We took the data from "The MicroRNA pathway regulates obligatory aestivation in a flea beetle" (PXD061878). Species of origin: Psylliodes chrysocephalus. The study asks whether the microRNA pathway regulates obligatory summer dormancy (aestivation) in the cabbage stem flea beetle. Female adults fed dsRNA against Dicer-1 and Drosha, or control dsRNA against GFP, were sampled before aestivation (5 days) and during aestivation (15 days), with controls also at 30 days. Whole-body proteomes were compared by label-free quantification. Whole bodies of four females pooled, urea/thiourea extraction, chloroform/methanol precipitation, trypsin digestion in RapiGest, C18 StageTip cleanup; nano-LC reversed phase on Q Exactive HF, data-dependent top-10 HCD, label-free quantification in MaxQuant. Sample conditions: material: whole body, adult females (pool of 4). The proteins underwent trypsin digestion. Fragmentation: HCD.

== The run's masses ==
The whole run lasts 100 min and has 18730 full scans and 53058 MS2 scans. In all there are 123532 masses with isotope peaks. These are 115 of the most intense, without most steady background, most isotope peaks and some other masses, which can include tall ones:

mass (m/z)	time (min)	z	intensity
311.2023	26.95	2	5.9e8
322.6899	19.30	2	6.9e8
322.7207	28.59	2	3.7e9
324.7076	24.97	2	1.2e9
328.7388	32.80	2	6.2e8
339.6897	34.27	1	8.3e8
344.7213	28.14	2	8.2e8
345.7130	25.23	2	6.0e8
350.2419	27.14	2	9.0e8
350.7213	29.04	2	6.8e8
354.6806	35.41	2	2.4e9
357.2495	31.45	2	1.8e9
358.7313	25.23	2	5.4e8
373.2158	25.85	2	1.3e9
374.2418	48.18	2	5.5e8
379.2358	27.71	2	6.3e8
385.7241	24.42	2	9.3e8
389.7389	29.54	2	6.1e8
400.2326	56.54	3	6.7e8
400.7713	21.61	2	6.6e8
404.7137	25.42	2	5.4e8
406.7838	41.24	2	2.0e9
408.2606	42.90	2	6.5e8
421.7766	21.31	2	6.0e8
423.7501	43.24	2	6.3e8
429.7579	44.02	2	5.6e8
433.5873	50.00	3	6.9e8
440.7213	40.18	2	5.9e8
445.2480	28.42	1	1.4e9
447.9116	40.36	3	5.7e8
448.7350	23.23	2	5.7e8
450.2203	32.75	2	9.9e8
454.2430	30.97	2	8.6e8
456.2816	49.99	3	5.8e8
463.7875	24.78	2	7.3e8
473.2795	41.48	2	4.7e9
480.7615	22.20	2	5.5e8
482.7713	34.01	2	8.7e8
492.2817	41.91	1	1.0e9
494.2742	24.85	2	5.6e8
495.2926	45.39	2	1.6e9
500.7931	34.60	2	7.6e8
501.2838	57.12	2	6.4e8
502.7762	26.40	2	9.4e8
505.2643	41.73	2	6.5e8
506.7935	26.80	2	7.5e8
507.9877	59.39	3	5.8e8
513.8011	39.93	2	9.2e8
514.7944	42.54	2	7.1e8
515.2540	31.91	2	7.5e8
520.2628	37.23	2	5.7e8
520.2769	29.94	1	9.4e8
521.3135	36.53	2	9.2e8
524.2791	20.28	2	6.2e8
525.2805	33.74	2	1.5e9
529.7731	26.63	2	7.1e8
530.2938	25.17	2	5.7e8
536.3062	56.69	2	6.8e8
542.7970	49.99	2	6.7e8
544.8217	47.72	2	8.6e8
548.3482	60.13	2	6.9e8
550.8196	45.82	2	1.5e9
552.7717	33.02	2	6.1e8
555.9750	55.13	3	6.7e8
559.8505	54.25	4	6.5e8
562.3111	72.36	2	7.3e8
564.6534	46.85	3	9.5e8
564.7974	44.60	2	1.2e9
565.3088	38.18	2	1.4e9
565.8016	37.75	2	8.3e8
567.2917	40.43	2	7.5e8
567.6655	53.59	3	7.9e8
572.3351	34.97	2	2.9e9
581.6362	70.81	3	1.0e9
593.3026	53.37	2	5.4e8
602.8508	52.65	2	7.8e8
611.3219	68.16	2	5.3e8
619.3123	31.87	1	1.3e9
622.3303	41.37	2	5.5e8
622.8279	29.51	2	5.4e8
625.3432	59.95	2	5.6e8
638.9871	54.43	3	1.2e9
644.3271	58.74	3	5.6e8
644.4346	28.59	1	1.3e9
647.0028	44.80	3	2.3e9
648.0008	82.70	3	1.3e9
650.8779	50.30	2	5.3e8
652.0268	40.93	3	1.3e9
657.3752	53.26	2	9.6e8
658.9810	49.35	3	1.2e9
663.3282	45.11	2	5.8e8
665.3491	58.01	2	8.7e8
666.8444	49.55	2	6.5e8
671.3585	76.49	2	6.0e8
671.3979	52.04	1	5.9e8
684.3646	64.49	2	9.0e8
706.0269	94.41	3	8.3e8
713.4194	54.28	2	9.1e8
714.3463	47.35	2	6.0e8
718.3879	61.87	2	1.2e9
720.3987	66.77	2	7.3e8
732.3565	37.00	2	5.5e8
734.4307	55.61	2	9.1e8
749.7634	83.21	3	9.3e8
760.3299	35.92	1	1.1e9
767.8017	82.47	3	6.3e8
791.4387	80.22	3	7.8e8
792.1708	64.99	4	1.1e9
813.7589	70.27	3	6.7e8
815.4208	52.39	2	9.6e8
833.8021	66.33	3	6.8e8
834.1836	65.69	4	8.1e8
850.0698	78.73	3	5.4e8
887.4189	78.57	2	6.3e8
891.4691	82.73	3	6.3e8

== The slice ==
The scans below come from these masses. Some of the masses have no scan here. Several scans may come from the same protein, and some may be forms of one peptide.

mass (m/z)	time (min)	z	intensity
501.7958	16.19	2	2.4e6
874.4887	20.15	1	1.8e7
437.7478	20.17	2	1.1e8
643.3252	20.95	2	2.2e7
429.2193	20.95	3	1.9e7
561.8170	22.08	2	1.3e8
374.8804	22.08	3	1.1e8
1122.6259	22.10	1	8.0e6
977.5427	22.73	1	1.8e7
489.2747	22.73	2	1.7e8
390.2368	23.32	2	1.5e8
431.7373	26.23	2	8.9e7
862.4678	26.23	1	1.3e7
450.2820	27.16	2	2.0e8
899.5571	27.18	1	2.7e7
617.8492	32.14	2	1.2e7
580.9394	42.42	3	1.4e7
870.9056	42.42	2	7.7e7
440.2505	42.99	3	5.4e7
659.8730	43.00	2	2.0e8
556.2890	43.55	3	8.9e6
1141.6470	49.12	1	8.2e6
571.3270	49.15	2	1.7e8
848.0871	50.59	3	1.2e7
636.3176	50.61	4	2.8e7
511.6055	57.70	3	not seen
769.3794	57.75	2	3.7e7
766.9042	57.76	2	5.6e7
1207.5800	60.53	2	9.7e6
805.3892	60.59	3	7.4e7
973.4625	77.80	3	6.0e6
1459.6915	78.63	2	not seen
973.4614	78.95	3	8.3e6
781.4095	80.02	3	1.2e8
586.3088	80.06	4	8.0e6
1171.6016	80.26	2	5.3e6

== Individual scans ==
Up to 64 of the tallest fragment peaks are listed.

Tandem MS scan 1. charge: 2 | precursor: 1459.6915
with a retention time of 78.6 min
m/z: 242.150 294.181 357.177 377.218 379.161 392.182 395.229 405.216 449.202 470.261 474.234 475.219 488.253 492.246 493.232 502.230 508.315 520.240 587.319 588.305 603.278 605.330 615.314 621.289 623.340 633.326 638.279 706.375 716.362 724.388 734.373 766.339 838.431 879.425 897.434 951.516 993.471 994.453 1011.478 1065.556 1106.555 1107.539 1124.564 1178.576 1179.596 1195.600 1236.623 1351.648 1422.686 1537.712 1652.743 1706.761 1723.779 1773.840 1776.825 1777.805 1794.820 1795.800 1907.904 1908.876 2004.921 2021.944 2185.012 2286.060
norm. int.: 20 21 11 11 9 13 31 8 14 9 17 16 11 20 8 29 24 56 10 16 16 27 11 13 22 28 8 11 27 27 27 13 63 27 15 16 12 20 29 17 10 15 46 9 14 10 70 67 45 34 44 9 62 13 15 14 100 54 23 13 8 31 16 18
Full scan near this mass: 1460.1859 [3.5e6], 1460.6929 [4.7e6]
Possible sequences: {"AGLYDITYNIAADDAN[+0.9840]GNNINTDLTFK": "99%"}
Protein: Apolipophorin (PSYICH_LOCUS3168, A0A9P0CET2)
Annotation:
294.181  y(2)
395.229  y(3)
508.315  y(4)
623.340  y(5)
724.388  y(6)
838.431  y(7)
951.516  y(8)
1065.556  y(9)
1179.596  y(10)
1236.623  y(11)
1351.648  y(12)
1422.686  y(13)
1537.712  y(14)
1652.743  y(15)
1723.779  y(16)
1794.820  y(17)
1907.904  y(18)
2021.944  y(19)
2185.012  y(20)
2286.060  y(21)
242.150  b(3)
405.216  b(4)
520.240  b(5)
633.326  b(6)
734.373  b(7)
897.434  b(8)
1011.478  b(9)
1124.564  b(10)
1195.600  b(11)
377.218  y(3)-H2O
605.330  y(5)-H2O
706.375  y(6)-H2O
1706.761  y(16)-NH3
2004.921  y(19)-NH3
502.230  b(5)-H2O
615.314  b(6)-H2O
716.362  b(7)-H2O
879.425  b(8)-H2O
993.471  b(9)-H2O
994.453  b(9)-NH3
1106.555  b(10)-H2O
1107.539  b(10)-NH3
1178.576  b(11)-NH3
492.246  a(5)
379.161  int TYN
392.182  int LYD
449.202  int GLYD
493.232  int YDIT

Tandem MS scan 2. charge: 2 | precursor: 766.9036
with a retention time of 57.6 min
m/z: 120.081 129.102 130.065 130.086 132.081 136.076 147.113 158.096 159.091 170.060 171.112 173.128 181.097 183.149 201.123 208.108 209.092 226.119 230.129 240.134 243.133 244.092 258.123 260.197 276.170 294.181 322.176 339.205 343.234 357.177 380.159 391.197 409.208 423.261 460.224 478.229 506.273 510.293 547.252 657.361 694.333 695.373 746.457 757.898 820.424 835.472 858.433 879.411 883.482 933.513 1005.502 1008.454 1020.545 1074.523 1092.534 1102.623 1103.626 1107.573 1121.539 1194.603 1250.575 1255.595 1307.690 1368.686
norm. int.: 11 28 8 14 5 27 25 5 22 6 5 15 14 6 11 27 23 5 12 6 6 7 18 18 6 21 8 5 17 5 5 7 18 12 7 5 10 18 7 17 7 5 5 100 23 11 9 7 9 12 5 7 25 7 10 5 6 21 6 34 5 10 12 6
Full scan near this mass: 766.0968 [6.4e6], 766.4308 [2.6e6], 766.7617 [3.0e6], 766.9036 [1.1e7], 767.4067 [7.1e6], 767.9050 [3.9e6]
Possible sequences: {"QPISSSLYFSYLK": "99%"}
Protein: Apolipophorin (PSYICH_LOCUS3168, A0A9P0CET2)
Annotation:
147.113  y(1)
260.197  y(2)
423.261  y(3)
510.293  y(4)
657.361  y(5)
820.424  y(6)
933.513  y(7)
1020.545  y(8)
1107.573  y(9)
1194.603  y(10)
1307.690  y(11)
226.119  b(2)
339.205  b(3)
129.102  y(1)-H2O
130.086  y(1)-NH3
208.108  b(2)-H2O
209.092  b(2)-NH3
322.176  b(3)-NH3
409.208  b(4)-NH3
695.373  b(7)-H2O
858.433  b(8)-H2O
1005.502  b(9)-H2O
1092.534  b(10)-H2O
1255.595  b(11)-H2O
1368.686  b(12)-H2O
757.898  precursor-H2O^2
173.128  int IS-CO
201.123  int IS
120.081  immonium F
136.076  immonium Y
Likely co-fragmented peptide: AVIELENAGMPFSR/2 at m/z 767.39, with b(2) 171.112, y(4) 506.273, y(6) 694.333, y(8) 879.411, y(9) 1008.454, y(10) 1121.539

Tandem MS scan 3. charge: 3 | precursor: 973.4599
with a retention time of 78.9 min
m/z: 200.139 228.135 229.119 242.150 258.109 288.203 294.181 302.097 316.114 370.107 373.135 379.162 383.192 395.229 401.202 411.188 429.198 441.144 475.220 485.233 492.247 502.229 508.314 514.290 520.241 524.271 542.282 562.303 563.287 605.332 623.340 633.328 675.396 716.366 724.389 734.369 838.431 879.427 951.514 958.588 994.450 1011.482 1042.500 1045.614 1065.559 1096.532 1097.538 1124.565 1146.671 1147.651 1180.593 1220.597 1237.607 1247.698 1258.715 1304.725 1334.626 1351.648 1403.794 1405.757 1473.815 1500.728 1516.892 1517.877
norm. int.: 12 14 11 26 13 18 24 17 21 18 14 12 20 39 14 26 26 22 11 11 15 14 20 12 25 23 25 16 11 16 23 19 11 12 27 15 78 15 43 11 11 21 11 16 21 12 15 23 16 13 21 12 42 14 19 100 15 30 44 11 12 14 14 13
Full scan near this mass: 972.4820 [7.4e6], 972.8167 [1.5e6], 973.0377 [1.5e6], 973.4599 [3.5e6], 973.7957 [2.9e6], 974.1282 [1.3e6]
Same neutral mass as scan 1, in a different charge state and at about the same time. A modification may sit on another residue here, which would move the fragments between the two sites. Recurring here: that scan's y(3), y(4), y(5), y(6), y(7), y(8), y(9) and y(12).
Possible sequences: {"AGLYDITYNIAADDANGN[+0.9840]NINTDLTFK": "85%", "AGLYDITYNIAADDANGNN[+0.9840]INTDLTFK": "10%"}
Localization is not certain.
Protein: Apolipophorin (PSYICH_LOCUS3168, A0A9P0CET2)
Annotation for the leading candidate:
294.181  y(2)
395.229  y(3)
508.314  y(4)
623.340  y(5)
724.389  y(6)
838.431  y(7)
951.514  y(8)
1065.559  y(9)
1180.593  y(10)
1237.607  y(11)
1351.648  y(12)
242.150  b(3)
520.241  b(5)
633.328  b(6)
734.369  b(7)
1011.482  b(9)
1124.565  b(10)
605.332  y(5)-H2O
1334.626  y(12)-NH3
502.229  b(5)-H2O
716.366  b(7)-H2O
879.427  b(8)-H2O
994.450  b(9)-NH3
492.247  a(5)
200.139  int NI-CO
228.135  int NI
229.119  int DI
258.109  int AAD
302.097  int ADD
373.135  int AADD
379.162  int TYN

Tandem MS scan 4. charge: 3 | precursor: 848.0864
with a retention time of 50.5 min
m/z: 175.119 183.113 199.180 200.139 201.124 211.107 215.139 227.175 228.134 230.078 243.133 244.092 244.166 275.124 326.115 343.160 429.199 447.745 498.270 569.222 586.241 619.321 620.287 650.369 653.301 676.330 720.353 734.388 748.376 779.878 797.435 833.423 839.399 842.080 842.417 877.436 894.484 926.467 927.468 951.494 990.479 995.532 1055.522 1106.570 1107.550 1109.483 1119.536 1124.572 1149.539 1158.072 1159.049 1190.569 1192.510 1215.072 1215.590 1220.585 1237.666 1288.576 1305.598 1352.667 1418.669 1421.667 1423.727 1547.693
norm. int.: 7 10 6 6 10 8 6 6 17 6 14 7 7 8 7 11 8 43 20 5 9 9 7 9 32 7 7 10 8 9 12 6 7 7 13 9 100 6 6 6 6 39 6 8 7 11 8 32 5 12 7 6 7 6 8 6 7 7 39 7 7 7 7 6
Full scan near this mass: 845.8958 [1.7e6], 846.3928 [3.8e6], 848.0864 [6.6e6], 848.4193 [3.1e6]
Possible sequences: {"LNDNEYKLEADIETPFNNFKK": "99%"}
Protein: Apolipophorin (PSYICH_LOCUS3168, A0A9P0CET2)
Annotation:
650.369  y(5)
797.435  y(6)
894.484  y(7)
447.745  y(7)^2
995.532  y(8)
498.270  y(8)^2
1124.572  y(9)
1237.666  y(10)
619.321  y(10)^2
1352.667  y(11)
1423.727  y(12)
833.423  y(14)^2
1158.072  y(19)^2
1215.072  y(20)^2
228.134  b(2)
343.160  b(3)
586.241  b(5)
990.479  b(8)
1119.536  b(9)
1190.569  b(10)
1305.598  b(11)
653.301  b(11)^2
1418.669  b(12)
1547.693  b(13)
1106.570  y(9)-H2O
1107.550  y(9)-NH3
1149.539  y(19)-NH3^2
211.107  b(2)-NH3
569.222  b(5)-NH3
1288.576  b(11)-NH3
200.139  a(2)
842.080  precursor-H2O^3
842.417  precursor-NH3^3
215.139  int LE-CO
230.078  int ND
243.133  int LE
244.092  int NE
429.199  int LEAD
620.287  int PFNNF
748.376  int PFNNFK

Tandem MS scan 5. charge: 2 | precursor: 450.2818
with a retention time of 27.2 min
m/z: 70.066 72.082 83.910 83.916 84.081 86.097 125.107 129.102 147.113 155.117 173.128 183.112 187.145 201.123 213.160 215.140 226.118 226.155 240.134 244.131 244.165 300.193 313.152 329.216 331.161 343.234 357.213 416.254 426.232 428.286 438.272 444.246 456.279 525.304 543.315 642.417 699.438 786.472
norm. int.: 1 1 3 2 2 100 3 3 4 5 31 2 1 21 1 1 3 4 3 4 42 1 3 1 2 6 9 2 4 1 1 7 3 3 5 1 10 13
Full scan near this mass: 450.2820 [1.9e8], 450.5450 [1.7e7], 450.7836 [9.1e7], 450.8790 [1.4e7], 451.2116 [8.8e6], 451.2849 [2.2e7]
Possible sequences: {"LSGSVLVPK": "99%"}
Protein: Apolipophorin (PSYICH_LOCUS3168, A0A9P0CET2)
Annotation:
147.113  y(1)
244.165  y(2)
343.234  y(3)
642.417  y(6)
699.438  y(7)
786.472  y(8)
201.123  b(2)
444.246  b(5)
129.102  y(1)-H2O
226.155  y(2)-H2O
183.112  b(2)-H2O
240.134  b(3)-H2O
426.232  b(5)-H2O
173.128  a(2)
213.160  int VL
226.118  int GSV-H2O
244.131  int GSV
300.193  int SVL
331.161  int SGSV
357.213  int GSVL
70.066  immonium P
72.082  immonium V
84.081  immonium K-NH3
86.097  immonium L/I

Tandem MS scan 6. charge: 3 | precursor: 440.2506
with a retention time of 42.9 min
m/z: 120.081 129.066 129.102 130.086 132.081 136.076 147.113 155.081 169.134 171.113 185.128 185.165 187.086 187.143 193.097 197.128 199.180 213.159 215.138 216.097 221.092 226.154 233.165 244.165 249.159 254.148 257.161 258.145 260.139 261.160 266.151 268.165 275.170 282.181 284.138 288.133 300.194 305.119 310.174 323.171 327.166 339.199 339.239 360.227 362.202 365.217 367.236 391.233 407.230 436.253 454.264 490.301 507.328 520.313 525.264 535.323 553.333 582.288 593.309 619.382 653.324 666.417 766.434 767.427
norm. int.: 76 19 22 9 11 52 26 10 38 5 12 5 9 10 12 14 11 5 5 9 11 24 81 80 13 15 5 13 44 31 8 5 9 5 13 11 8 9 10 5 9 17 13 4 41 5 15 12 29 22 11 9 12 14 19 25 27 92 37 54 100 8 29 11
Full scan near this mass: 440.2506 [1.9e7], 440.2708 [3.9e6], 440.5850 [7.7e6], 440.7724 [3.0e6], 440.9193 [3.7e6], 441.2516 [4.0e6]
Possible sequences: {"LGPVSVIAGYSQK": "99%"}
Protein: Apolipophorin (PSYICH_LOCUS3168, A0A9P0CET2)
Annotation:
147.113  y(1)
275.170  y(2)
362.202  y(3)
525.264  y(4)
582.288  y(5)
653.324  y(6)
327.166  y(6)^2
171.113  b(2)
268.165  b(3)
367.236  b(4)
454.264  b(5)
553.333  b(6)
666.417  b(7)
129.102  y(1)-H2O
130.086  y(1)-NH3
257.161  y(2)-H2O
258.145  y(2)-NH3
436.253  b(5)-H2O
535.323  b(6)-H2O
339.239  a(4)
254.148  int GPV
282.181  int SVI-H2O
300.194  int SVI
136.076  immonium Y

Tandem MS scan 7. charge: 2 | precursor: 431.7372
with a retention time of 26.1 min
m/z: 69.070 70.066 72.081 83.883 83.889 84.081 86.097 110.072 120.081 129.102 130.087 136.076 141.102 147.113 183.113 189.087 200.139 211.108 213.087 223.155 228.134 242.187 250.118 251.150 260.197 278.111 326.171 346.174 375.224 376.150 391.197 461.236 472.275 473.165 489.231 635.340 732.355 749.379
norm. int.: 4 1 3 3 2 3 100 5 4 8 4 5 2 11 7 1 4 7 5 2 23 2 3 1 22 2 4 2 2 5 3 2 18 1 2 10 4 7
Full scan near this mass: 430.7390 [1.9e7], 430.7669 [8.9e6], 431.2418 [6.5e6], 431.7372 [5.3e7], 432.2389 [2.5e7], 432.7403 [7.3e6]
Possible sequences: {"INYPDIK": "99%"}
Protein: Apolipophorin (PSYICH_LOCUS3168, A0A9P0CET2)
Annotation:
147.113  y(1)
260.197  y(2)
375.224  y(3)
472.275  y(4)
635.340  y(5)
749.379  y(6)
228.134  b(2)
391.197  b(3)
129.102  y(1)-H2O
130.087  y(1)-NH3
242.187  y(2)-H2O
732.355  y(6)-NH3
211.108  b(2)-NH3
200.139  a(2)
213.087  int PD
250.118  int NY-CO
278.111  int NY
326.171  int PDI
376.150  int YPD
489.231  int YPDI
70.066  immonium P
84.081  immonium K-NH3
86.097  immonium L/I
136.076  immonium Y

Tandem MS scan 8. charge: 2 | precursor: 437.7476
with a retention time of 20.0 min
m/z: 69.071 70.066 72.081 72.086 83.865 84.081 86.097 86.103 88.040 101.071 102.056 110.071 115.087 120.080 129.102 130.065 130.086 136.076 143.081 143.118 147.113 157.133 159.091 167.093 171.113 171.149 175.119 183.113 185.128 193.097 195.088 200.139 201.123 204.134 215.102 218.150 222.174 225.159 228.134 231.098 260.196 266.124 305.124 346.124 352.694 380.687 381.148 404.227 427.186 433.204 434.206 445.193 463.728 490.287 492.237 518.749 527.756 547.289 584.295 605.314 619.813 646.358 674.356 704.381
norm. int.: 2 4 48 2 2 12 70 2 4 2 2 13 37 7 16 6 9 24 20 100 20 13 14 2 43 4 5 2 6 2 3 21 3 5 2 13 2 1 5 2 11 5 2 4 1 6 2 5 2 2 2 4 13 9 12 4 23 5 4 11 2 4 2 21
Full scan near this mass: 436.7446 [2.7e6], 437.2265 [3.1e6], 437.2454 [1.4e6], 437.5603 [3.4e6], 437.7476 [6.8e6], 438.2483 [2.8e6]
Possible sequences: {"AVVDTEIK": "98%"}
Protein: Apolipophorin (PSYICH_LOCUS3168, A0A9P0CET2)
Annotation:
147.113  y(1)
260.196  y(2)
490.287  y(4)
605.314  y(5)
704.381  y(6)
352.694  y(6)^2
171.113  b(2)
129.102  y(1)-H2O
130.086  y(1)-NH3
143.118  a(2)
215.102  int VD
231.098  int TE
346.124  int DTE
445.193  int VDTE
72.081  immonium V
84.081  immonium K-NH3
86.097  immonium L/I
88.040  immonium D
102.056  immonium E

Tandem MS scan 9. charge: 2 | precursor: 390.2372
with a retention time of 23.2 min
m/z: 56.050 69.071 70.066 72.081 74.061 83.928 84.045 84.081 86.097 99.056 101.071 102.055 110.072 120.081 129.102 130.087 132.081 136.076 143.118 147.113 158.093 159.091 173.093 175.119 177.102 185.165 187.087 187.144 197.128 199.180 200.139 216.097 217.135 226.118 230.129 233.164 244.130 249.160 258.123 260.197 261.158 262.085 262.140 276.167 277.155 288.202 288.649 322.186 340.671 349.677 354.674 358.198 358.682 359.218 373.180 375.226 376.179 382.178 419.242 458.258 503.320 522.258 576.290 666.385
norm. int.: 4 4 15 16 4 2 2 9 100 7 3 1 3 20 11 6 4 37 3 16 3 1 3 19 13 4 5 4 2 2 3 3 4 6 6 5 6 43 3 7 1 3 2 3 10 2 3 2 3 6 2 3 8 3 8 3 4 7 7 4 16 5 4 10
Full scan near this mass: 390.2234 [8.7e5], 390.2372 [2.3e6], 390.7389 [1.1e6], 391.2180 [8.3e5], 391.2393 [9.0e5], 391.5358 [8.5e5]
Possible sequences: {"IYGSVLK": "30%", "another sequence or form": "70%"}
Protein: Apolipophorin (PSYICH_LOCUS3168, A0A9P0CET2), if the peptide is right
Annotation:
147.113  y(1)
260.197  y(2)
503.320  y(5)
666.385  y(6)
277.155  b(2)
129.102  y(1)-H2O
130.087  y(1)-NH3
249.160  a(2)
226.118  int GSV-H2O
244.130  int GSV
72.081  immonium V
84.081  immonium K-NH3
86.097  immonium L/I
136.076  immonium Y

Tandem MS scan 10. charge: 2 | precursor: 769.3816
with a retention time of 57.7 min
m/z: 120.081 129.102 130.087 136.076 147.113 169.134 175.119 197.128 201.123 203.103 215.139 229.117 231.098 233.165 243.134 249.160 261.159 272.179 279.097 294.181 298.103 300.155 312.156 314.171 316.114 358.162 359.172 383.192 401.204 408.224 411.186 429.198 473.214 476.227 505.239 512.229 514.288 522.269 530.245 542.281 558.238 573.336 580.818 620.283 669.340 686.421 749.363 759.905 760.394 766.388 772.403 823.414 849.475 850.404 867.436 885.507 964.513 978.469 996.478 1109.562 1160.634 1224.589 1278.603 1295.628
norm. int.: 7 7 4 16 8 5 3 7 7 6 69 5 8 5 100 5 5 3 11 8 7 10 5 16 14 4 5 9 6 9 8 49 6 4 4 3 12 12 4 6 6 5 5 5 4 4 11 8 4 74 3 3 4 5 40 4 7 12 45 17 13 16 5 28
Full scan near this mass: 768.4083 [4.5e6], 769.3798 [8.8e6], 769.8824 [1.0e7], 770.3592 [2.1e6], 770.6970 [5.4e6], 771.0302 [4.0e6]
Possible sequences: {"LEADIETPFNNFK": "99%"}
Protein: Apolipophorin (PSYICH_LOCUS3168, A0A9P0CET2)
Annotation:
147.113  y(1)
294.181  y(2)
408.224  y(3)
522.269  y(4)
669.340  y(5)
766.388  y(6)
867.436  y(7)
996.478  y(8)
1109.562  y(9)
1224.589  y(10)
1295.628  y(11)
243.134  b(2)
314.171  b(3)
429.198  b(4)
542.281  b(5)
129.102  y(1)-H2O
130.087  y(1)-NH3
505.239  y(4)-NH3
749.363  y(6)-NH3
850.404  y(7)-NH3
978.469  y(8)-H2O
1278.603  y(11)-NH3
411.186  b(4)-H2O
215.139  a(2)
401.204  a(4)
514.288  a(5)
201.123  int DI-CO
203.103  int ET-CO
229.117  int DI
231.098  int ET
298.103  int EAD-H2O
300.155  int ADI
316.114  int EAD
358.162  int DIE
359.172  int PFN
473.214  int PFNN
620.283  int PFNNF
120.081  immonium F

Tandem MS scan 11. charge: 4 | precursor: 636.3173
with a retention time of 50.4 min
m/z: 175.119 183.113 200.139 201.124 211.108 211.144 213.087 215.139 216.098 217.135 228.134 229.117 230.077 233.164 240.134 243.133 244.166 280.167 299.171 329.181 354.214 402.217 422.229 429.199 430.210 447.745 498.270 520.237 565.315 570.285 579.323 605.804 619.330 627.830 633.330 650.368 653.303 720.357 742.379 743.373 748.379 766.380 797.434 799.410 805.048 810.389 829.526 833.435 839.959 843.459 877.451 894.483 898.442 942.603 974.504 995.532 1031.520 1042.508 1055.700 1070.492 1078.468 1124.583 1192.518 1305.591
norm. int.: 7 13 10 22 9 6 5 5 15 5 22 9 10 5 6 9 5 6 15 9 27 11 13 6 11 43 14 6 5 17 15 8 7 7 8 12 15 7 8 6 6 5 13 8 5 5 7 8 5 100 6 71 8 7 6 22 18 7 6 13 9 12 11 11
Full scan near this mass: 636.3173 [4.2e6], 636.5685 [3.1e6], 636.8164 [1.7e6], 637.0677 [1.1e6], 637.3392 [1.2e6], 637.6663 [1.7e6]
Same neutral mass as scan 4, in a different charge state and at about the same time. Shared peaks include scan 4's y(6), y(7), y(7)^2, y(8), y(8)^2, y(9), y(10)^2 and y(14)^2.
Possible sequences: {"LNDNEYKLEADIETPFNNFKK": "90%"}
Protein: Apolipophorin (PSYICH_LOCUS3168, A0A9P0CET2)
Annotation:
650.368  y(5)
797.434  y(6)
894.483  y(7)
447.745  y(7)^2
995.532  y(8)
498.270  y(8)^2
1124.583  y(9)
619.330  y(10)^2
833.435  y(14)^2
810.389  y(20)^3
228.134  b(2)
1305.591  b(11)
653.303  b(11)^2
633.330  y(5)-NH3
877.451  y(7)-NH3
211.108  b(2)-NH3
200.139  a(2)
429.199  int LEAD
748.379  int PFNNFK

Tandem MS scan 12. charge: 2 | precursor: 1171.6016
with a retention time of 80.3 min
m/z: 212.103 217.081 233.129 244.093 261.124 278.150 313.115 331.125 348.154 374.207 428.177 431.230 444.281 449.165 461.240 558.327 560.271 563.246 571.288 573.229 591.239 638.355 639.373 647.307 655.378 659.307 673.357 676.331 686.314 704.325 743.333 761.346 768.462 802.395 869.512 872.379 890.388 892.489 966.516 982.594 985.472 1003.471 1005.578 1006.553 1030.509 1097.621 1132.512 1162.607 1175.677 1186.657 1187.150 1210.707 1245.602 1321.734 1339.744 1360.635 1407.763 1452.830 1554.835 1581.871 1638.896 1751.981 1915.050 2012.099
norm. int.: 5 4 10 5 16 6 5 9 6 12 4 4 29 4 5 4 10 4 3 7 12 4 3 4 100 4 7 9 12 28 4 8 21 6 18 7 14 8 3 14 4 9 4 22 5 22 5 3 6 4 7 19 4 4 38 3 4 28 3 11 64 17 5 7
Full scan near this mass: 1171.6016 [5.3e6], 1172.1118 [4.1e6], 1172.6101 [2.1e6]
Possible sequences: {"GGESPYLGEIELDLTLPNPSLK": "90%"}
Protein: Apolipophorin (PSYICH_LOCUS3168, A0A9P0CET2)
Annotation:
444.281  y(4)
558.327  y(5)
655.378  y(6)
768.462  y(7)
869.512  y(8)
982.594  y(9)
1097.621  y(10)
1210.707  y(11)
1339.744  y(12)
1452.830  y(13)
1581.871  y(14)
1638.896  y(15)
1751.981  y(16)
1915.050  y(17)
2012.099  y(18)
1006.553  y(18)^2
244.093  b(3)
331.125  b(4)
428.177  b(5)
591.239  b(6)
704.325  b(7)
761.346  b(8)
890.388  b(9)
1003.471  b(10)
1132.512  b(11)
1245.602  b(12)
1360.635  b(13)
638.355  y(6)-NH3
1321.734  y(12)-H2O
313.115  b(4)-H2O
573.229  b(6)-H2O
686.314  b(7)-H2O
743.333  b(8)-H2O
872.379  b(9)-H2O
985.472  b(10)-H2O
563.246  a(6)
676.331  a(7)
1162.607  precursor-H2O^2
212.103  int PN
217.081  int ES
233.129  int PY-CO
261.124  int PY
348.154  int SPY
374.207  int PYL
431.230  int PYLG
461.240  int SPYL
560.271  int PYLGE
673.357  int PYLGEI

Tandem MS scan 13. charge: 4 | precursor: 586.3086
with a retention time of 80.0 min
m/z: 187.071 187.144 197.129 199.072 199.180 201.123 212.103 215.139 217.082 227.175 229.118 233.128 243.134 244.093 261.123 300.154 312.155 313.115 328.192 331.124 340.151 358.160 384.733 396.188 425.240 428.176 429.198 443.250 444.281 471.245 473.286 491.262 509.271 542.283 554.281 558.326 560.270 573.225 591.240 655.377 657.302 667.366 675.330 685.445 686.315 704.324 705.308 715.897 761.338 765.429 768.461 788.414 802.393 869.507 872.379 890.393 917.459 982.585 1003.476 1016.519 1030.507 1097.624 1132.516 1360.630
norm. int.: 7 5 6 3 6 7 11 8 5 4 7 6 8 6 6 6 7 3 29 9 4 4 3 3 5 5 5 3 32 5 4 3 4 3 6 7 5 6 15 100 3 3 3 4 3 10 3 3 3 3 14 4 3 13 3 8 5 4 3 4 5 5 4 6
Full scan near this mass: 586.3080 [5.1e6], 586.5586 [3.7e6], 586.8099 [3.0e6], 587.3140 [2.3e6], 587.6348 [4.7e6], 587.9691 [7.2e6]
Same neutral mass as scan 12, at another charge and at about the same time. The peaks in common include that scan's b(13), y(4), y(5), y(6), y(7), y(8), y(9) and y(10).
Possible sequences: {"GGESPYLGEIELDLTLPNPSLK": "99%"}
Protein: Apolipophorin (PSYICH_LOCUS3168, A0A9P0CET2)
Annotation:
444.281  y(4)
558.326  y(5)
655.377  y(6)
328.192  y(6)^2
768.461  y(7)
384.733  y(7)^2
869.507  y(8)
982.585  y(9)
1097.624  y(10)
244.093  b(3)
331.124  b(4)
428.176  b(5)
591.240  b(6)
704.324  b(7)
761.338  b(8)
890.393  b(9)
1003.476  b(10)
1132.516  b(11)
1360.630  b(13)
313.115  b(4)-H2O
573.225  b(6)-H2O
686.315  b(7)-H2O
872.379  b(9)-H2O
187.071  int GE
187.144  int LT-CO
197.129  int LT-H2O
199.072  int ES-H2O
201.123  int SL
212.103  int PN
215.139  int LT
217.082  int ES
229.118  int LD
233.128  int PY-CO
243.134  int EI
261.123  int PY
300.154  int LGE
340.151  int ELD-H2O
358.160  int ELD
396.188  int PNPS
429.198  int GEIE
443.250  int LDLT
471.245  int IELD
509.271  int PNPSL
560.270  int PYLGE

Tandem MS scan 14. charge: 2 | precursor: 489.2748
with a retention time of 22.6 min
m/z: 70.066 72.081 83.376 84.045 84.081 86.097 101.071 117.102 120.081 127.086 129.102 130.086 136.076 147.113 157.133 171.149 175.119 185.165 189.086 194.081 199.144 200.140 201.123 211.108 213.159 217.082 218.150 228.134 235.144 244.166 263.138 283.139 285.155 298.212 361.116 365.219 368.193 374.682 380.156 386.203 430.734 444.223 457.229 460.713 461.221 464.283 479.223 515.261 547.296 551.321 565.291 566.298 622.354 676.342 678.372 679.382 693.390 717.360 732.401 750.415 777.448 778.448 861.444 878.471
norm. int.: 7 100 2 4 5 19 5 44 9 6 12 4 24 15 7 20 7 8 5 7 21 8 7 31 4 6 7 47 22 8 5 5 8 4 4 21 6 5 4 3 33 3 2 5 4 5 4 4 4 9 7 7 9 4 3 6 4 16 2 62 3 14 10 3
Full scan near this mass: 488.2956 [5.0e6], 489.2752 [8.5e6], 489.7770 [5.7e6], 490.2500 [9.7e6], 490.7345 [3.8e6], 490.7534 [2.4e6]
Possible sequences: {"VQGAASVFAK": "99%"}
Protein: Apolipophorin (PSYICH_LOCUS3168, A0A9P0CET2)
Annotation:
147.113  y(1)
218.150  y(2)
365.219  y(3)
464.283  y(4)
551.321  y(5)
622.354  y(6)
693.390  y(7)
750.415  y(8)
878.471  y(9)
228.134  b(2)
285.155  b(3)
129.102  y(1)-H2O
130.086  y(1)-NH3
201.123  y(2)-NH3
732.401  y(8)-H2O
861.444  y(9)-NH3
430.734  y(9)-H2O^2
211.108  b(2)-NH3
200.140  a(2)
72.081  immonium V
84.045  immonium Q-NH3
84.081  immonium K-NH3
101.071  immonium Q
120.081  immonium F

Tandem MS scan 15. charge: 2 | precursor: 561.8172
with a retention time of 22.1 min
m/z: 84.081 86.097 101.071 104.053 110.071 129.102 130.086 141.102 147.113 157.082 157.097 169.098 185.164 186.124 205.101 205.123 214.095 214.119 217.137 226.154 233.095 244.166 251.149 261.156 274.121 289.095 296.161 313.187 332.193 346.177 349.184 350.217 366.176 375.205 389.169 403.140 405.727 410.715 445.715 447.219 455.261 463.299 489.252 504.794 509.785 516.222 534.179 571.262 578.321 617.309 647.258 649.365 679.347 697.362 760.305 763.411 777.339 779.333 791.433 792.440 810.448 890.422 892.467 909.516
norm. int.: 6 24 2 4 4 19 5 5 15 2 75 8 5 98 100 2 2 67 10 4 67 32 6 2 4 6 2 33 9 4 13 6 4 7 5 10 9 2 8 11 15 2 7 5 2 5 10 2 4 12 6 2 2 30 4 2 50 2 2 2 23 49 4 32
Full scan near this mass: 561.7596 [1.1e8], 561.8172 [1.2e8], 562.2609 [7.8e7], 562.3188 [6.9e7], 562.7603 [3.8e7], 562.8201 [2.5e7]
Possible sequences: {"NVVIHLDANK": "99%"}
Protein: Apolipophorin (PSYICH_LOCUS3168, A0A9P0CET2)
Annotation:
147.113  y(1)
261.156  y(2)
332.193  y(3)
447.219  y(4)
697.362  y(6)
349.184  y(6)^2
810.448  y(7)
405.727  y(7)^2
909.516  y(8)
455.261  y(8)^2
504.794  y(9)^2
214.119  b(2)
313.187  b(3)
129.102  y(1)-H2O
130.086  y(1)-NH3
679.347  y(6)-H2O
792.440  y(7)-H2O
296.161  b(3)-NH3
186.124  a(2)
251.149  int IH
350.217  int VIH
366.176  int HLD
463.299  int VIHL
84.081  immonium K-NH3
86.097  immonium L/I
110.071  immonium H
Likely co-fragmented peptide: TMIC[+57.0215]QNMPK/2 at m/z 561.76, with b(2) 233.095, y(2) 244.166, b(3) 346.177, y(3) 375.205, y(4) 489.252, y(5) 617.309, y(6) 777.339, y(7) 890.422

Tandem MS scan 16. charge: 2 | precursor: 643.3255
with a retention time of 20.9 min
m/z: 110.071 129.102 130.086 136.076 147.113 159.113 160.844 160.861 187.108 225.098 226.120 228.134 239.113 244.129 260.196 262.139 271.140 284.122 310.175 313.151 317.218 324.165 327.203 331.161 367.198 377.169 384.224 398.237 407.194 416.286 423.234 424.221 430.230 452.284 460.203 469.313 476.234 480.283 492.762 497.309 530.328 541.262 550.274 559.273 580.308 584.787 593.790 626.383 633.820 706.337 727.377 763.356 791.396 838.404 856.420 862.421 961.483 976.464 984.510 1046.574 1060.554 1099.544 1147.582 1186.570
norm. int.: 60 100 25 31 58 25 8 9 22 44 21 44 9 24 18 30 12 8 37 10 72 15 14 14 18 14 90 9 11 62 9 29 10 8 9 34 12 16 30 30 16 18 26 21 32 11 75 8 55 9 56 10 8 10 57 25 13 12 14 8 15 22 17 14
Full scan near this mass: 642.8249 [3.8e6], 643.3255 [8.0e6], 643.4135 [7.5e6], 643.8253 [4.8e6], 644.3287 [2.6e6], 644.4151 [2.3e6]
Possible sequences: {"VSDKEFGVNYK": "99%"}
Protein: Apolipophorin (PSYICH_LOCUS3168, A0A9P0CET2)
Annotation:
147.113  y(1)
310.175  y(2)
424.221  y(3)
580.308  y(5)
727.377  y(6)
856.420  y(7)
984.510  y(8)
492.762  y(8)^2
1099.544  y(9)
550.274  y(9)^2
1186.570  y(10)
593.790  y(10)^2
187.108  b(2)
430.230  b(4)
559.273  b(5)
706.337  b(6)
763.356  b(7)
862.421  b(8)
976.464  b(9)
129.102  y(1)-H2O
130.086  y(1)-NH3
407.194  y(3)-NH3
838.404  y(7)-H2O
584.787  y(10)-H2O^2
284.122  b(3)-H2O
541.262  b(5)-H2O
159.113  a(2)
244.129  int DK
271.140  int GVN
313.151  int SDK-H2O
331.161  int SDK
460.203  int SDKE
136.076  immonium Y

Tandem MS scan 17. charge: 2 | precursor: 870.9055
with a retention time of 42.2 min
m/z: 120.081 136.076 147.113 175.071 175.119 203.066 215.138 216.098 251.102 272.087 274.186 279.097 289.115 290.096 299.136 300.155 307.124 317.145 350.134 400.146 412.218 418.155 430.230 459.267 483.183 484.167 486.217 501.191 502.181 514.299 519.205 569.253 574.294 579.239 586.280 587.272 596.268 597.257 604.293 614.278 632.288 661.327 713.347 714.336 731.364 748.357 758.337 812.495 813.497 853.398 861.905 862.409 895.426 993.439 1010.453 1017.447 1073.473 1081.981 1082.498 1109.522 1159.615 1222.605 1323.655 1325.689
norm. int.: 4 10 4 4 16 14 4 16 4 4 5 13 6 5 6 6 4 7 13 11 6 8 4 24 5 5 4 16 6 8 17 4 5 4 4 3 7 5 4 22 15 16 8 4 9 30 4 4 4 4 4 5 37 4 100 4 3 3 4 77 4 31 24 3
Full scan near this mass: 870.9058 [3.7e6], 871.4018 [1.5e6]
Possible sequences: {"SDSQTLVDFSSDGQVR": "99%"}
Protein: Apolipophorin (PSYICH_LOCUS3168, A0A9P0CET2)
Annotation:
175.119  y(1)
274.186  y(2)
459.267  y(4)
574.294  y(5)
661.327  y(6)
748.357  y(7)
895.426  y(8)
1010.453  y(9)
1109.522  y(10)
1222.605  y(11)
1323.655  y(12)
203.066  b(2)
290.096  b(3)
418.155  b(4)
519.205  b(5)
632.288  b(6)
272.087  b(3)-H2O
400.146  b(4)-H2O
501.191  b(5)-H2O
502.181  b(5)-NH3
614.278  b(6)-H2O
713.347  b(7)-H2O
714.336  b(7)-NH3
175.071  a(2)
604.293  a(6)
861.905  precursor-H2O^2
215.138  int TL
216.098  int SQ
299.136  int SQT-H2O
317.145  int SQT
350.134  int DFS
430.230  int SQTL
120.081  immonium F
862.409  precursor-H2O^2 M+1

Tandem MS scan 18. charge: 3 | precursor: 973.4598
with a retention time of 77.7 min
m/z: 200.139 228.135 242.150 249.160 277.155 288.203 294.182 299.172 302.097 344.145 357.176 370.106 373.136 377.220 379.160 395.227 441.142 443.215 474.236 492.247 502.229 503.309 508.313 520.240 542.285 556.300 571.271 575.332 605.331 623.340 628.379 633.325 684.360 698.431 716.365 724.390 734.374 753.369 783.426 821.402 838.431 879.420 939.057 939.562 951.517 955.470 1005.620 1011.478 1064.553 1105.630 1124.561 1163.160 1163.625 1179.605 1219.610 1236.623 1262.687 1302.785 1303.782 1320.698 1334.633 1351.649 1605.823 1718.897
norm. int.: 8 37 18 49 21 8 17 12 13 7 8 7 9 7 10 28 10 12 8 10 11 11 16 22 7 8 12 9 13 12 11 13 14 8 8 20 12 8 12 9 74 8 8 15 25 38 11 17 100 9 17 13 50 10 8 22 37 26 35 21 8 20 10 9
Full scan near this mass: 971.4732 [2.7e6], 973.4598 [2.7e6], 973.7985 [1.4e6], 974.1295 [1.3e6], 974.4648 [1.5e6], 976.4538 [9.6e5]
The same precursor as scan 3. A modification may sit on another residue here, which would move the fragments between the two sites. Recurring here: scan 3's y(2), y(3), y(4), y(5), y(6), y(7), y(8) and y(12).
Possible sequences: {"AGLYDITYNIAADDAN[+0.9840]GNNINTDLTFK": "98%"}
Protein: Apolipophorin (PSYICH_LOCUS3168, A0A9P0CET2)
Annotation:
294.182  y(2)
395.227  y(3)
508.313  y(4)
623.340  y(5)
724.390  y(6)
838.431  y(7)
951.517  y(8)
1179.605  y(10)
1236.623  y(11)
1351.649  y(12)
242.150  b(3)
520.240  b(5)
633.325  b(6)
734.374  b(7)
1011.478  b(9)
1124.561  b(10)
277.155  y(2)-NH3
377.220  y(3)-H2O
605.331  y(5)-H2O
821.402  y(7)-NH3
1334.633  y(12)-NH3
502.229  b(5)-H2O
716.365  b(7)-H2O
879.420  b(8)-H2O
492.247  a(5)
299.172  int NIA
302.097  int ADD
373.136  int AADD
379.160  int TYN

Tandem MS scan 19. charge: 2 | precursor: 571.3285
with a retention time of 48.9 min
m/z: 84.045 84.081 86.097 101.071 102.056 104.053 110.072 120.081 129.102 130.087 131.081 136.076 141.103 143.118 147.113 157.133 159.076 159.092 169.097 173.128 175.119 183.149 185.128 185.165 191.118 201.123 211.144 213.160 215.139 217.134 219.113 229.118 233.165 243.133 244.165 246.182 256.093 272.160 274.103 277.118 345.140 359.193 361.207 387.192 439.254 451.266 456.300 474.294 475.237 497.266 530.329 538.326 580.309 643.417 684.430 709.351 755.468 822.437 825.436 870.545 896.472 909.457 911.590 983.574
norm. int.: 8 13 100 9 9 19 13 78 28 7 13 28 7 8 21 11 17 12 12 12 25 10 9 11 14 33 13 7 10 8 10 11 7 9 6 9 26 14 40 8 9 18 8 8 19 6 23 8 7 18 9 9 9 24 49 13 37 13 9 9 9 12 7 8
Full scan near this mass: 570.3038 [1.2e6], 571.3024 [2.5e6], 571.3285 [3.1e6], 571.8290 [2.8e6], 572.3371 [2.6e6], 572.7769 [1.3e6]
Possible sequences: {"ASDIAPLLDVK": "99%"}
Protein: Apolipophorin (PSYICH_LOCUS3168, A0A9P0CET2)
Annotation:
147.113  y(1)
246.182  y(2)
361.207  y(3)
474.294  y(4)
684.430  y(6)
755.468  y(7)
983.574  y(9)
159.076  b(2)
274.103  b(3)
387.192  b(4)
896.472  b(9)
129.102  y(1)-H2O
130.087  y(1)-NH3
256.093  b(3)-H2O
131.081  a(2)
359.193  a(4)
439.254  int PLLD
538.326  int PLLDV
84.081  immonium K-NH3
86.097  immonium L/I

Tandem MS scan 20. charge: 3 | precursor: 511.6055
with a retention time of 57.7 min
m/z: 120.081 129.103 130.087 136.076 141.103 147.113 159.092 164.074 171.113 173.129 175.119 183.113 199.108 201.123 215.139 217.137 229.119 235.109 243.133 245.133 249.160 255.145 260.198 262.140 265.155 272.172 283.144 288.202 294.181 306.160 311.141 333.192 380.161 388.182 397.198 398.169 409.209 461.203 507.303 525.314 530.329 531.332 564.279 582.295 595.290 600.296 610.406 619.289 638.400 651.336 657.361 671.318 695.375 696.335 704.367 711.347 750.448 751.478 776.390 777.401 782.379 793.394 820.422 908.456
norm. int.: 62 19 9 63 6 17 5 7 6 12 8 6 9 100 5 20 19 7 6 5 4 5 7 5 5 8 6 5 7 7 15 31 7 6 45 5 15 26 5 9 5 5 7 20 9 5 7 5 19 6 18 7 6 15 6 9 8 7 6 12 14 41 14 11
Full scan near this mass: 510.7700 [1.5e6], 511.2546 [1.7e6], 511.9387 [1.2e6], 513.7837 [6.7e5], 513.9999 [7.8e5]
Same neutral mass as scan 2, in a different charge state and at about the same time. Recurring here: that scan's y(1), y(2), y(5) and y(6).
Possible sequences: {"QPISSSLYFSYLK": "90%"}
Protein: Apolipophorin (PSYICH_LOCUS3168, A0A9P0CET2)
Annotation:
147.113  y(1)
260.198  y(2)
657.361  y(5)
820.422  y(6)
600.296  b(6)
129.103  y(1)-H2O
130.087  y(1)-NH3
409.209  b(4)-NH3
582.295  b(6)-H2O
695.375  b(7)-H2O
380.161  int YFS-H2O
398.169  int YFS
120.081  immonium F
136.076  immonium Y
Likely co-fragmented peptide: RIPASILAEFYPR/3 at m/z 511.62, with y(1) 175.119, y(2) 272.172, b(5) 525.314, b(6) 638.400, y(5) 711.347, b(7) 751.478, y(6) 782.379

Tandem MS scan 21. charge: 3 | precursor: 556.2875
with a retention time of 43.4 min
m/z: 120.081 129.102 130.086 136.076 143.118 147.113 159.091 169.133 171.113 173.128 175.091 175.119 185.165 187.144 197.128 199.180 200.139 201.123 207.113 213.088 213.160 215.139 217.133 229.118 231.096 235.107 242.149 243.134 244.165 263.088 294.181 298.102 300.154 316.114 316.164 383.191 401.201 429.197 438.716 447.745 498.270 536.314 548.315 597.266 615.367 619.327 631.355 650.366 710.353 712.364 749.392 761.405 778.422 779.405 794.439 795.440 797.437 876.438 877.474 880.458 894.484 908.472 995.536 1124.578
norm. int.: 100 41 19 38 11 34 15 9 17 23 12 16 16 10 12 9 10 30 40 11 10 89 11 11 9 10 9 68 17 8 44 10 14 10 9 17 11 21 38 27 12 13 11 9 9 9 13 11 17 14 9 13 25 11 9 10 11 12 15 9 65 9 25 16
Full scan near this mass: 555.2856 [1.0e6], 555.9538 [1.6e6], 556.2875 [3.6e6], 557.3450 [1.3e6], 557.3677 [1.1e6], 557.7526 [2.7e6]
Possible sequences: {"LEADIETPFNNFKK isolated at M+1": "98%"}
Protein: Apolipophorin (PSYICH_LOCUS3168, A0A9P0CET2)
Annotation:
147.113  y(1)
536.314  y(4)
650.366  y(5)
797.437  y(6)
894.484  y(7)
447.745  y(7)^2
995.536  y(8)
498.270  y(8)^2
1124.578  y(9)
619.327  y(10)^2
712.364  y(12)^2
243.134  b(2)
429.197  b(4)
129.102  y(1)-H2O
130.086  y(1)-NH3
215.139  a(2)
401.201  a(4)
201.123  int DI-CO
213.088  int ET-H2O
229.118  int DI
231.096  int ET
298.102  int EAD-H2O
300.154  int ADI
316.114  int EAD
120.081  immonium F

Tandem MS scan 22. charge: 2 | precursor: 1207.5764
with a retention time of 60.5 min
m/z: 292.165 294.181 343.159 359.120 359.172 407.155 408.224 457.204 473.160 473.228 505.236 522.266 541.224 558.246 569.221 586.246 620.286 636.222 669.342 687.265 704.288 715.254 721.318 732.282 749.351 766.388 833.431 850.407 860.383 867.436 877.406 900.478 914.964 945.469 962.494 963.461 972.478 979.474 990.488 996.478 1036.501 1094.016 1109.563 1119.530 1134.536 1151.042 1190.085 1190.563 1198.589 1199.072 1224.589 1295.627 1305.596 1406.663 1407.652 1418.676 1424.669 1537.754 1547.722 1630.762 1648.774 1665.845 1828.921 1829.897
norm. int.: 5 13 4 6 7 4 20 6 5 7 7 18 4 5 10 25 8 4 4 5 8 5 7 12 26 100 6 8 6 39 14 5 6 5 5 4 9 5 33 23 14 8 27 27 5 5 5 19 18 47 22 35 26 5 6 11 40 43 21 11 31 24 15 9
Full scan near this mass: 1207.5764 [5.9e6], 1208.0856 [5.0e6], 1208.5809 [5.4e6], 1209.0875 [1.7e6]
Against scan 4, the neutral mass is about 128.10 Da lighter. Shared peaks include that scan's b(3), b(5), b(8), b(9), b(10), b(11), b(12) and b(13). Moved by the same mass: scan 4's y(5) to 522.266 (y(4) here), y(6) to 669.342 (y(5) here), y(7) to 766.388 (y(6) here), y(8) to 867.436 (y(7) here), y(9) to 996.478 (y(8) here).
Possible sequences: {"LNDNEYKLEADIETPFNNFK": "99%"}
Protein: Apolipophorin (PSYICH_LOCUS3168, A0A9P0CET2)
Annotation:
294.181  y(2)
408.224  y(3)
522.266  y(4)
669.342  y(5)
766.388  y(6)
867.436  y(7)
996.478  y(8)
1109.563  y(9)
1224.589  y(10)
1295.627  y(11)
1424.669  y(12)
1537.754  y(13)
1665.845  y(14)
833.431  y(14)^2
1828.921  y(15)
914.964  y(15)^2
979.474  y(16)^2
1036.501  y(17)^2
1094.016  y(18)^2
1151.042  y(19)^2
343.159  b(3)
457.204  b(4)
586.246  b(5)
877.406  b(7)
990.488  b(8)
1119.530  b(9)
1190.563  b(10)
1305.596  b(11)
1418.676  b(12)
1547.722  b(13)
1648.774  b(14)
1134.536  b(19)^2
505.236  y(4)-NH3
850.407  y(7)-NH3
1406.663  y(12)-H2O
1407.652  y(12)-NH3
569.221  b(5)-NH3
732.282  b(6)-NH3
860.383  b(7)-NH3
972.478  b(8)-H2O
1630.762  b(14)-H2O
962.494  a(8)
1199.072  precursor-NH3^2
292.165  int YK
359.120  int DNE
359.172  int PFN
407.155  int NEY
473.160  int NDNE
620.286  int PFNNF

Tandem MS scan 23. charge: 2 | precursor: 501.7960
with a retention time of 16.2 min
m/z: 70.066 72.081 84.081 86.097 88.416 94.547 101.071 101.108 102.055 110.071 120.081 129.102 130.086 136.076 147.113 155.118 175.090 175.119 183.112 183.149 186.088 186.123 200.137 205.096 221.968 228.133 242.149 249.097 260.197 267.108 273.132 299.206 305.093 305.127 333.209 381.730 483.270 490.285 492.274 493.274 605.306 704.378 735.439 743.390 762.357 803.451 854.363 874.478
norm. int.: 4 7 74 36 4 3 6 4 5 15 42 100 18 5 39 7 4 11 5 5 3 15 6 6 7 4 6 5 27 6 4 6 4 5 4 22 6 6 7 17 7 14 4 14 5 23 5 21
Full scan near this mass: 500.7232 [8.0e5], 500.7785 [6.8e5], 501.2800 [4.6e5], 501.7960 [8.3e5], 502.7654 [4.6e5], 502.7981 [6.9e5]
Compared with scan 8, this peptide measures about 128.10 Da heavier. The peaks in common include that scan's y(1), y(2), y(4), y(5) and y(6). Moved by the same mass: that scan's b(2) to 299.206 (b(3) here).
Possible sequences: {"KAVVDTEIK": "99%"}
Protein: Apolipophorin (PSYICH_LOCUS3168, A0A9P0CET2)
Annotation:
147.113  y(1)
260.197  y(2)
490.285  y(4)
605.306  y(5)
704.378  y(6)
803.451  y(7)
874.478  y(8)
200.137  b(2)
299.206  b(3)
743.390  b(7)
129.102  y(1)-H2O
130.086  y(1)-NH3
183.112  b(2)-NH3
101.108  a(1)
493.274  precursor-NH3^2
72.081  immonium V
84.081  immonium K-NH3
86.097  immonium L/I
102.055  immonium E

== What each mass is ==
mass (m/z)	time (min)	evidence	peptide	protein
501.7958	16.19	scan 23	KAVVDTEIK	Apolipophorin (A0A9P0CET2)
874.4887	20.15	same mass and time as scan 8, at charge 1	AVVDTEIK	Apolipophorin (A0A9P0CET2)
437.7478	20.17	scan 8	AVVDTEIK	Apolipophorin (A0A9P0CET2)
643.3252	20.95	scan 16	VSDKEFGVNYK	Apolipophorin (A0A9P0CET2)
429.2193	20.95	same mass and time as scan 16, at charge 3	VSDKEFGVNYK	Apolipophorin (A0A9P0CET2)
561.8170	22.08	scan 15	NVVIHLDANK	Apolipophorin (A0A9P0CET2)
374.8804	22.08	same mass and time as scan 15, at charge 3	NVVIHLDANK	Apolipophorin (A0A9P0CET2)
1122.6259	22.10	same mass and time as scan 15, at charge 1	NVVIHLDANK	Apolipophorin (A0A9P0CET2)
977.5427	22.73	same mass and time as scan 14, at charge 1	VQGAASVFAK	Apolipophorin (A0A9P0CET2)
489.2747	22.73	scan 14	VQGAASVFAK	Apolipophorin (A0A9P0CET2)
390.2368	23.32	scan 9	IYGSVLK (only a guess)	Apolipophorin (A0A9P0CET2), if the peptide is right
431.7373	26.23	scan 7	INYPDIK	Apolipophorin (A0A9P0CET2)
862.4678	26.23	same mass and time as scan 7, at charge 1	INYPDIK	Apolipophorin (A0A9P0CET2)
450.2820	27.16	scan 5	LSGSVLVPK	Apolipophorin (A0A9P0CET2)
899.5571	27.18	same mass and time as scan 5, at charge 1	LSGSVLVPK	Apolipophorin (A0A9P0CET2)
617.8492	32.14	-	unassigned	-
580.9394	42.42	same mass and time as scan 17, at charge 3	SDSQTLVDFSSDGQVR	Apolipophorin (A0A9P0CET2)
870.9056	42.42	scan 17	SDSQTLVDFSSDGQVR	Apolipophorin (A0A9P0CET2)
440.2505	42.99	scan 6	LGPVSVIAGYSQK	Apolipophorin (A0A9P0CET2)
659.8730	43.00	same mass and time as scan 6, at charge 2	LGPVSVIAGYSQK	Apolipophorin (A0A9P0CET2)
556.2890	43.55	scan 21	LEADIETPFNNFKK isolated at M+1	Apolipophorin (A0A9P0CET2)
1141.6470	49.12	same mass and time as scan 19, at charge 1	ASDIAPLLDVK	Apolipophorin (A0A9P0CET2)
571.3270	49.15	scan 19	ASDIAPLLDVK	Apolipophorin (A0A9P0CET2)
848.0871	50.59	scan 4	LNDNEYKLEADIETPFNNFKK	Apolipophorin (A0A9P0CET2)
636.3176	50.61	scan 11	LNDNEYKLEADIETPFNNFKK	Apolipophorin (A0A9P0CET2)
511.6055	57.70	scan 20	QPISSSLYFSYLK	Apolipophorin (A0A9P0CET2)
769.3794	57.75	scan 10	LEADIETPFNNFK	Apolipophorin (A0A9P0CET2)
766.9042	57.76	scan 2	QPISSSLYFSYLK	Apolipophorin (A0A9P0CET2)
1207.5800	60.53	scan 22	LNDNEYKLEADIETPFNNFK	Apolipophorin (A0A9P0CET2)
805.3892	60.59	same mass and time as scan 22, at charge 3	LNDNEYKLEADIETPFNNFK	Apolipophorin (A0A9P0CET2)
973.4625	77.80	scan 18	AGLYDITYNIAADDAN[+0.9840]GNNINTDLTFK	Apolipophorin (A0A9P0CET2)
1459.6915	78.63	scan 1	AGLYDITYNIAADDAN[+0.9840]GNNINTDLTFK	Apolipophorin (A0A9P0CET2)
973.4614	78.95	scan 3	AGLYDITYNIAADDANGN[+0.9840]NINTDLTFK (site uncertain)	Apolipophorin (A0A9P0CET2)
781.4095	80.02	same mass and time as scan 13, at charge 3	GGESPYLGEIELDLTLPNPSLK	Apolipophorin (A0A9P0CET2)
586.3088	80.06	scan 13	GGESPYLGEIELDLTLPNPSLK	Apolipophorin (A0A9P0CET2)
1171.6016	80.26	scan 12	GGESPYLGEIELDLTLPNPSLK	Apolipophorin (A0A9P0CET2)

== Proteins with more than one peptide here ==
- Scans 1, 2, 3, 4, 5, 6, 7, 8, 10, 11, 12, 13, 14, 15, 16, 17, 18, 19, 20, 21, 22 and 23: 17 peptides of Apolipophorin (PSYICH_LOCUS3168, A0A9P0CET2). These scans cover residues 1592-1618, 1641-1653, 1680-1701, 1707-1715, 1723-1748, 1765-1777, 1807-1827 and 1855-1902 of its 3356 residues. Scan 9 may belong here too.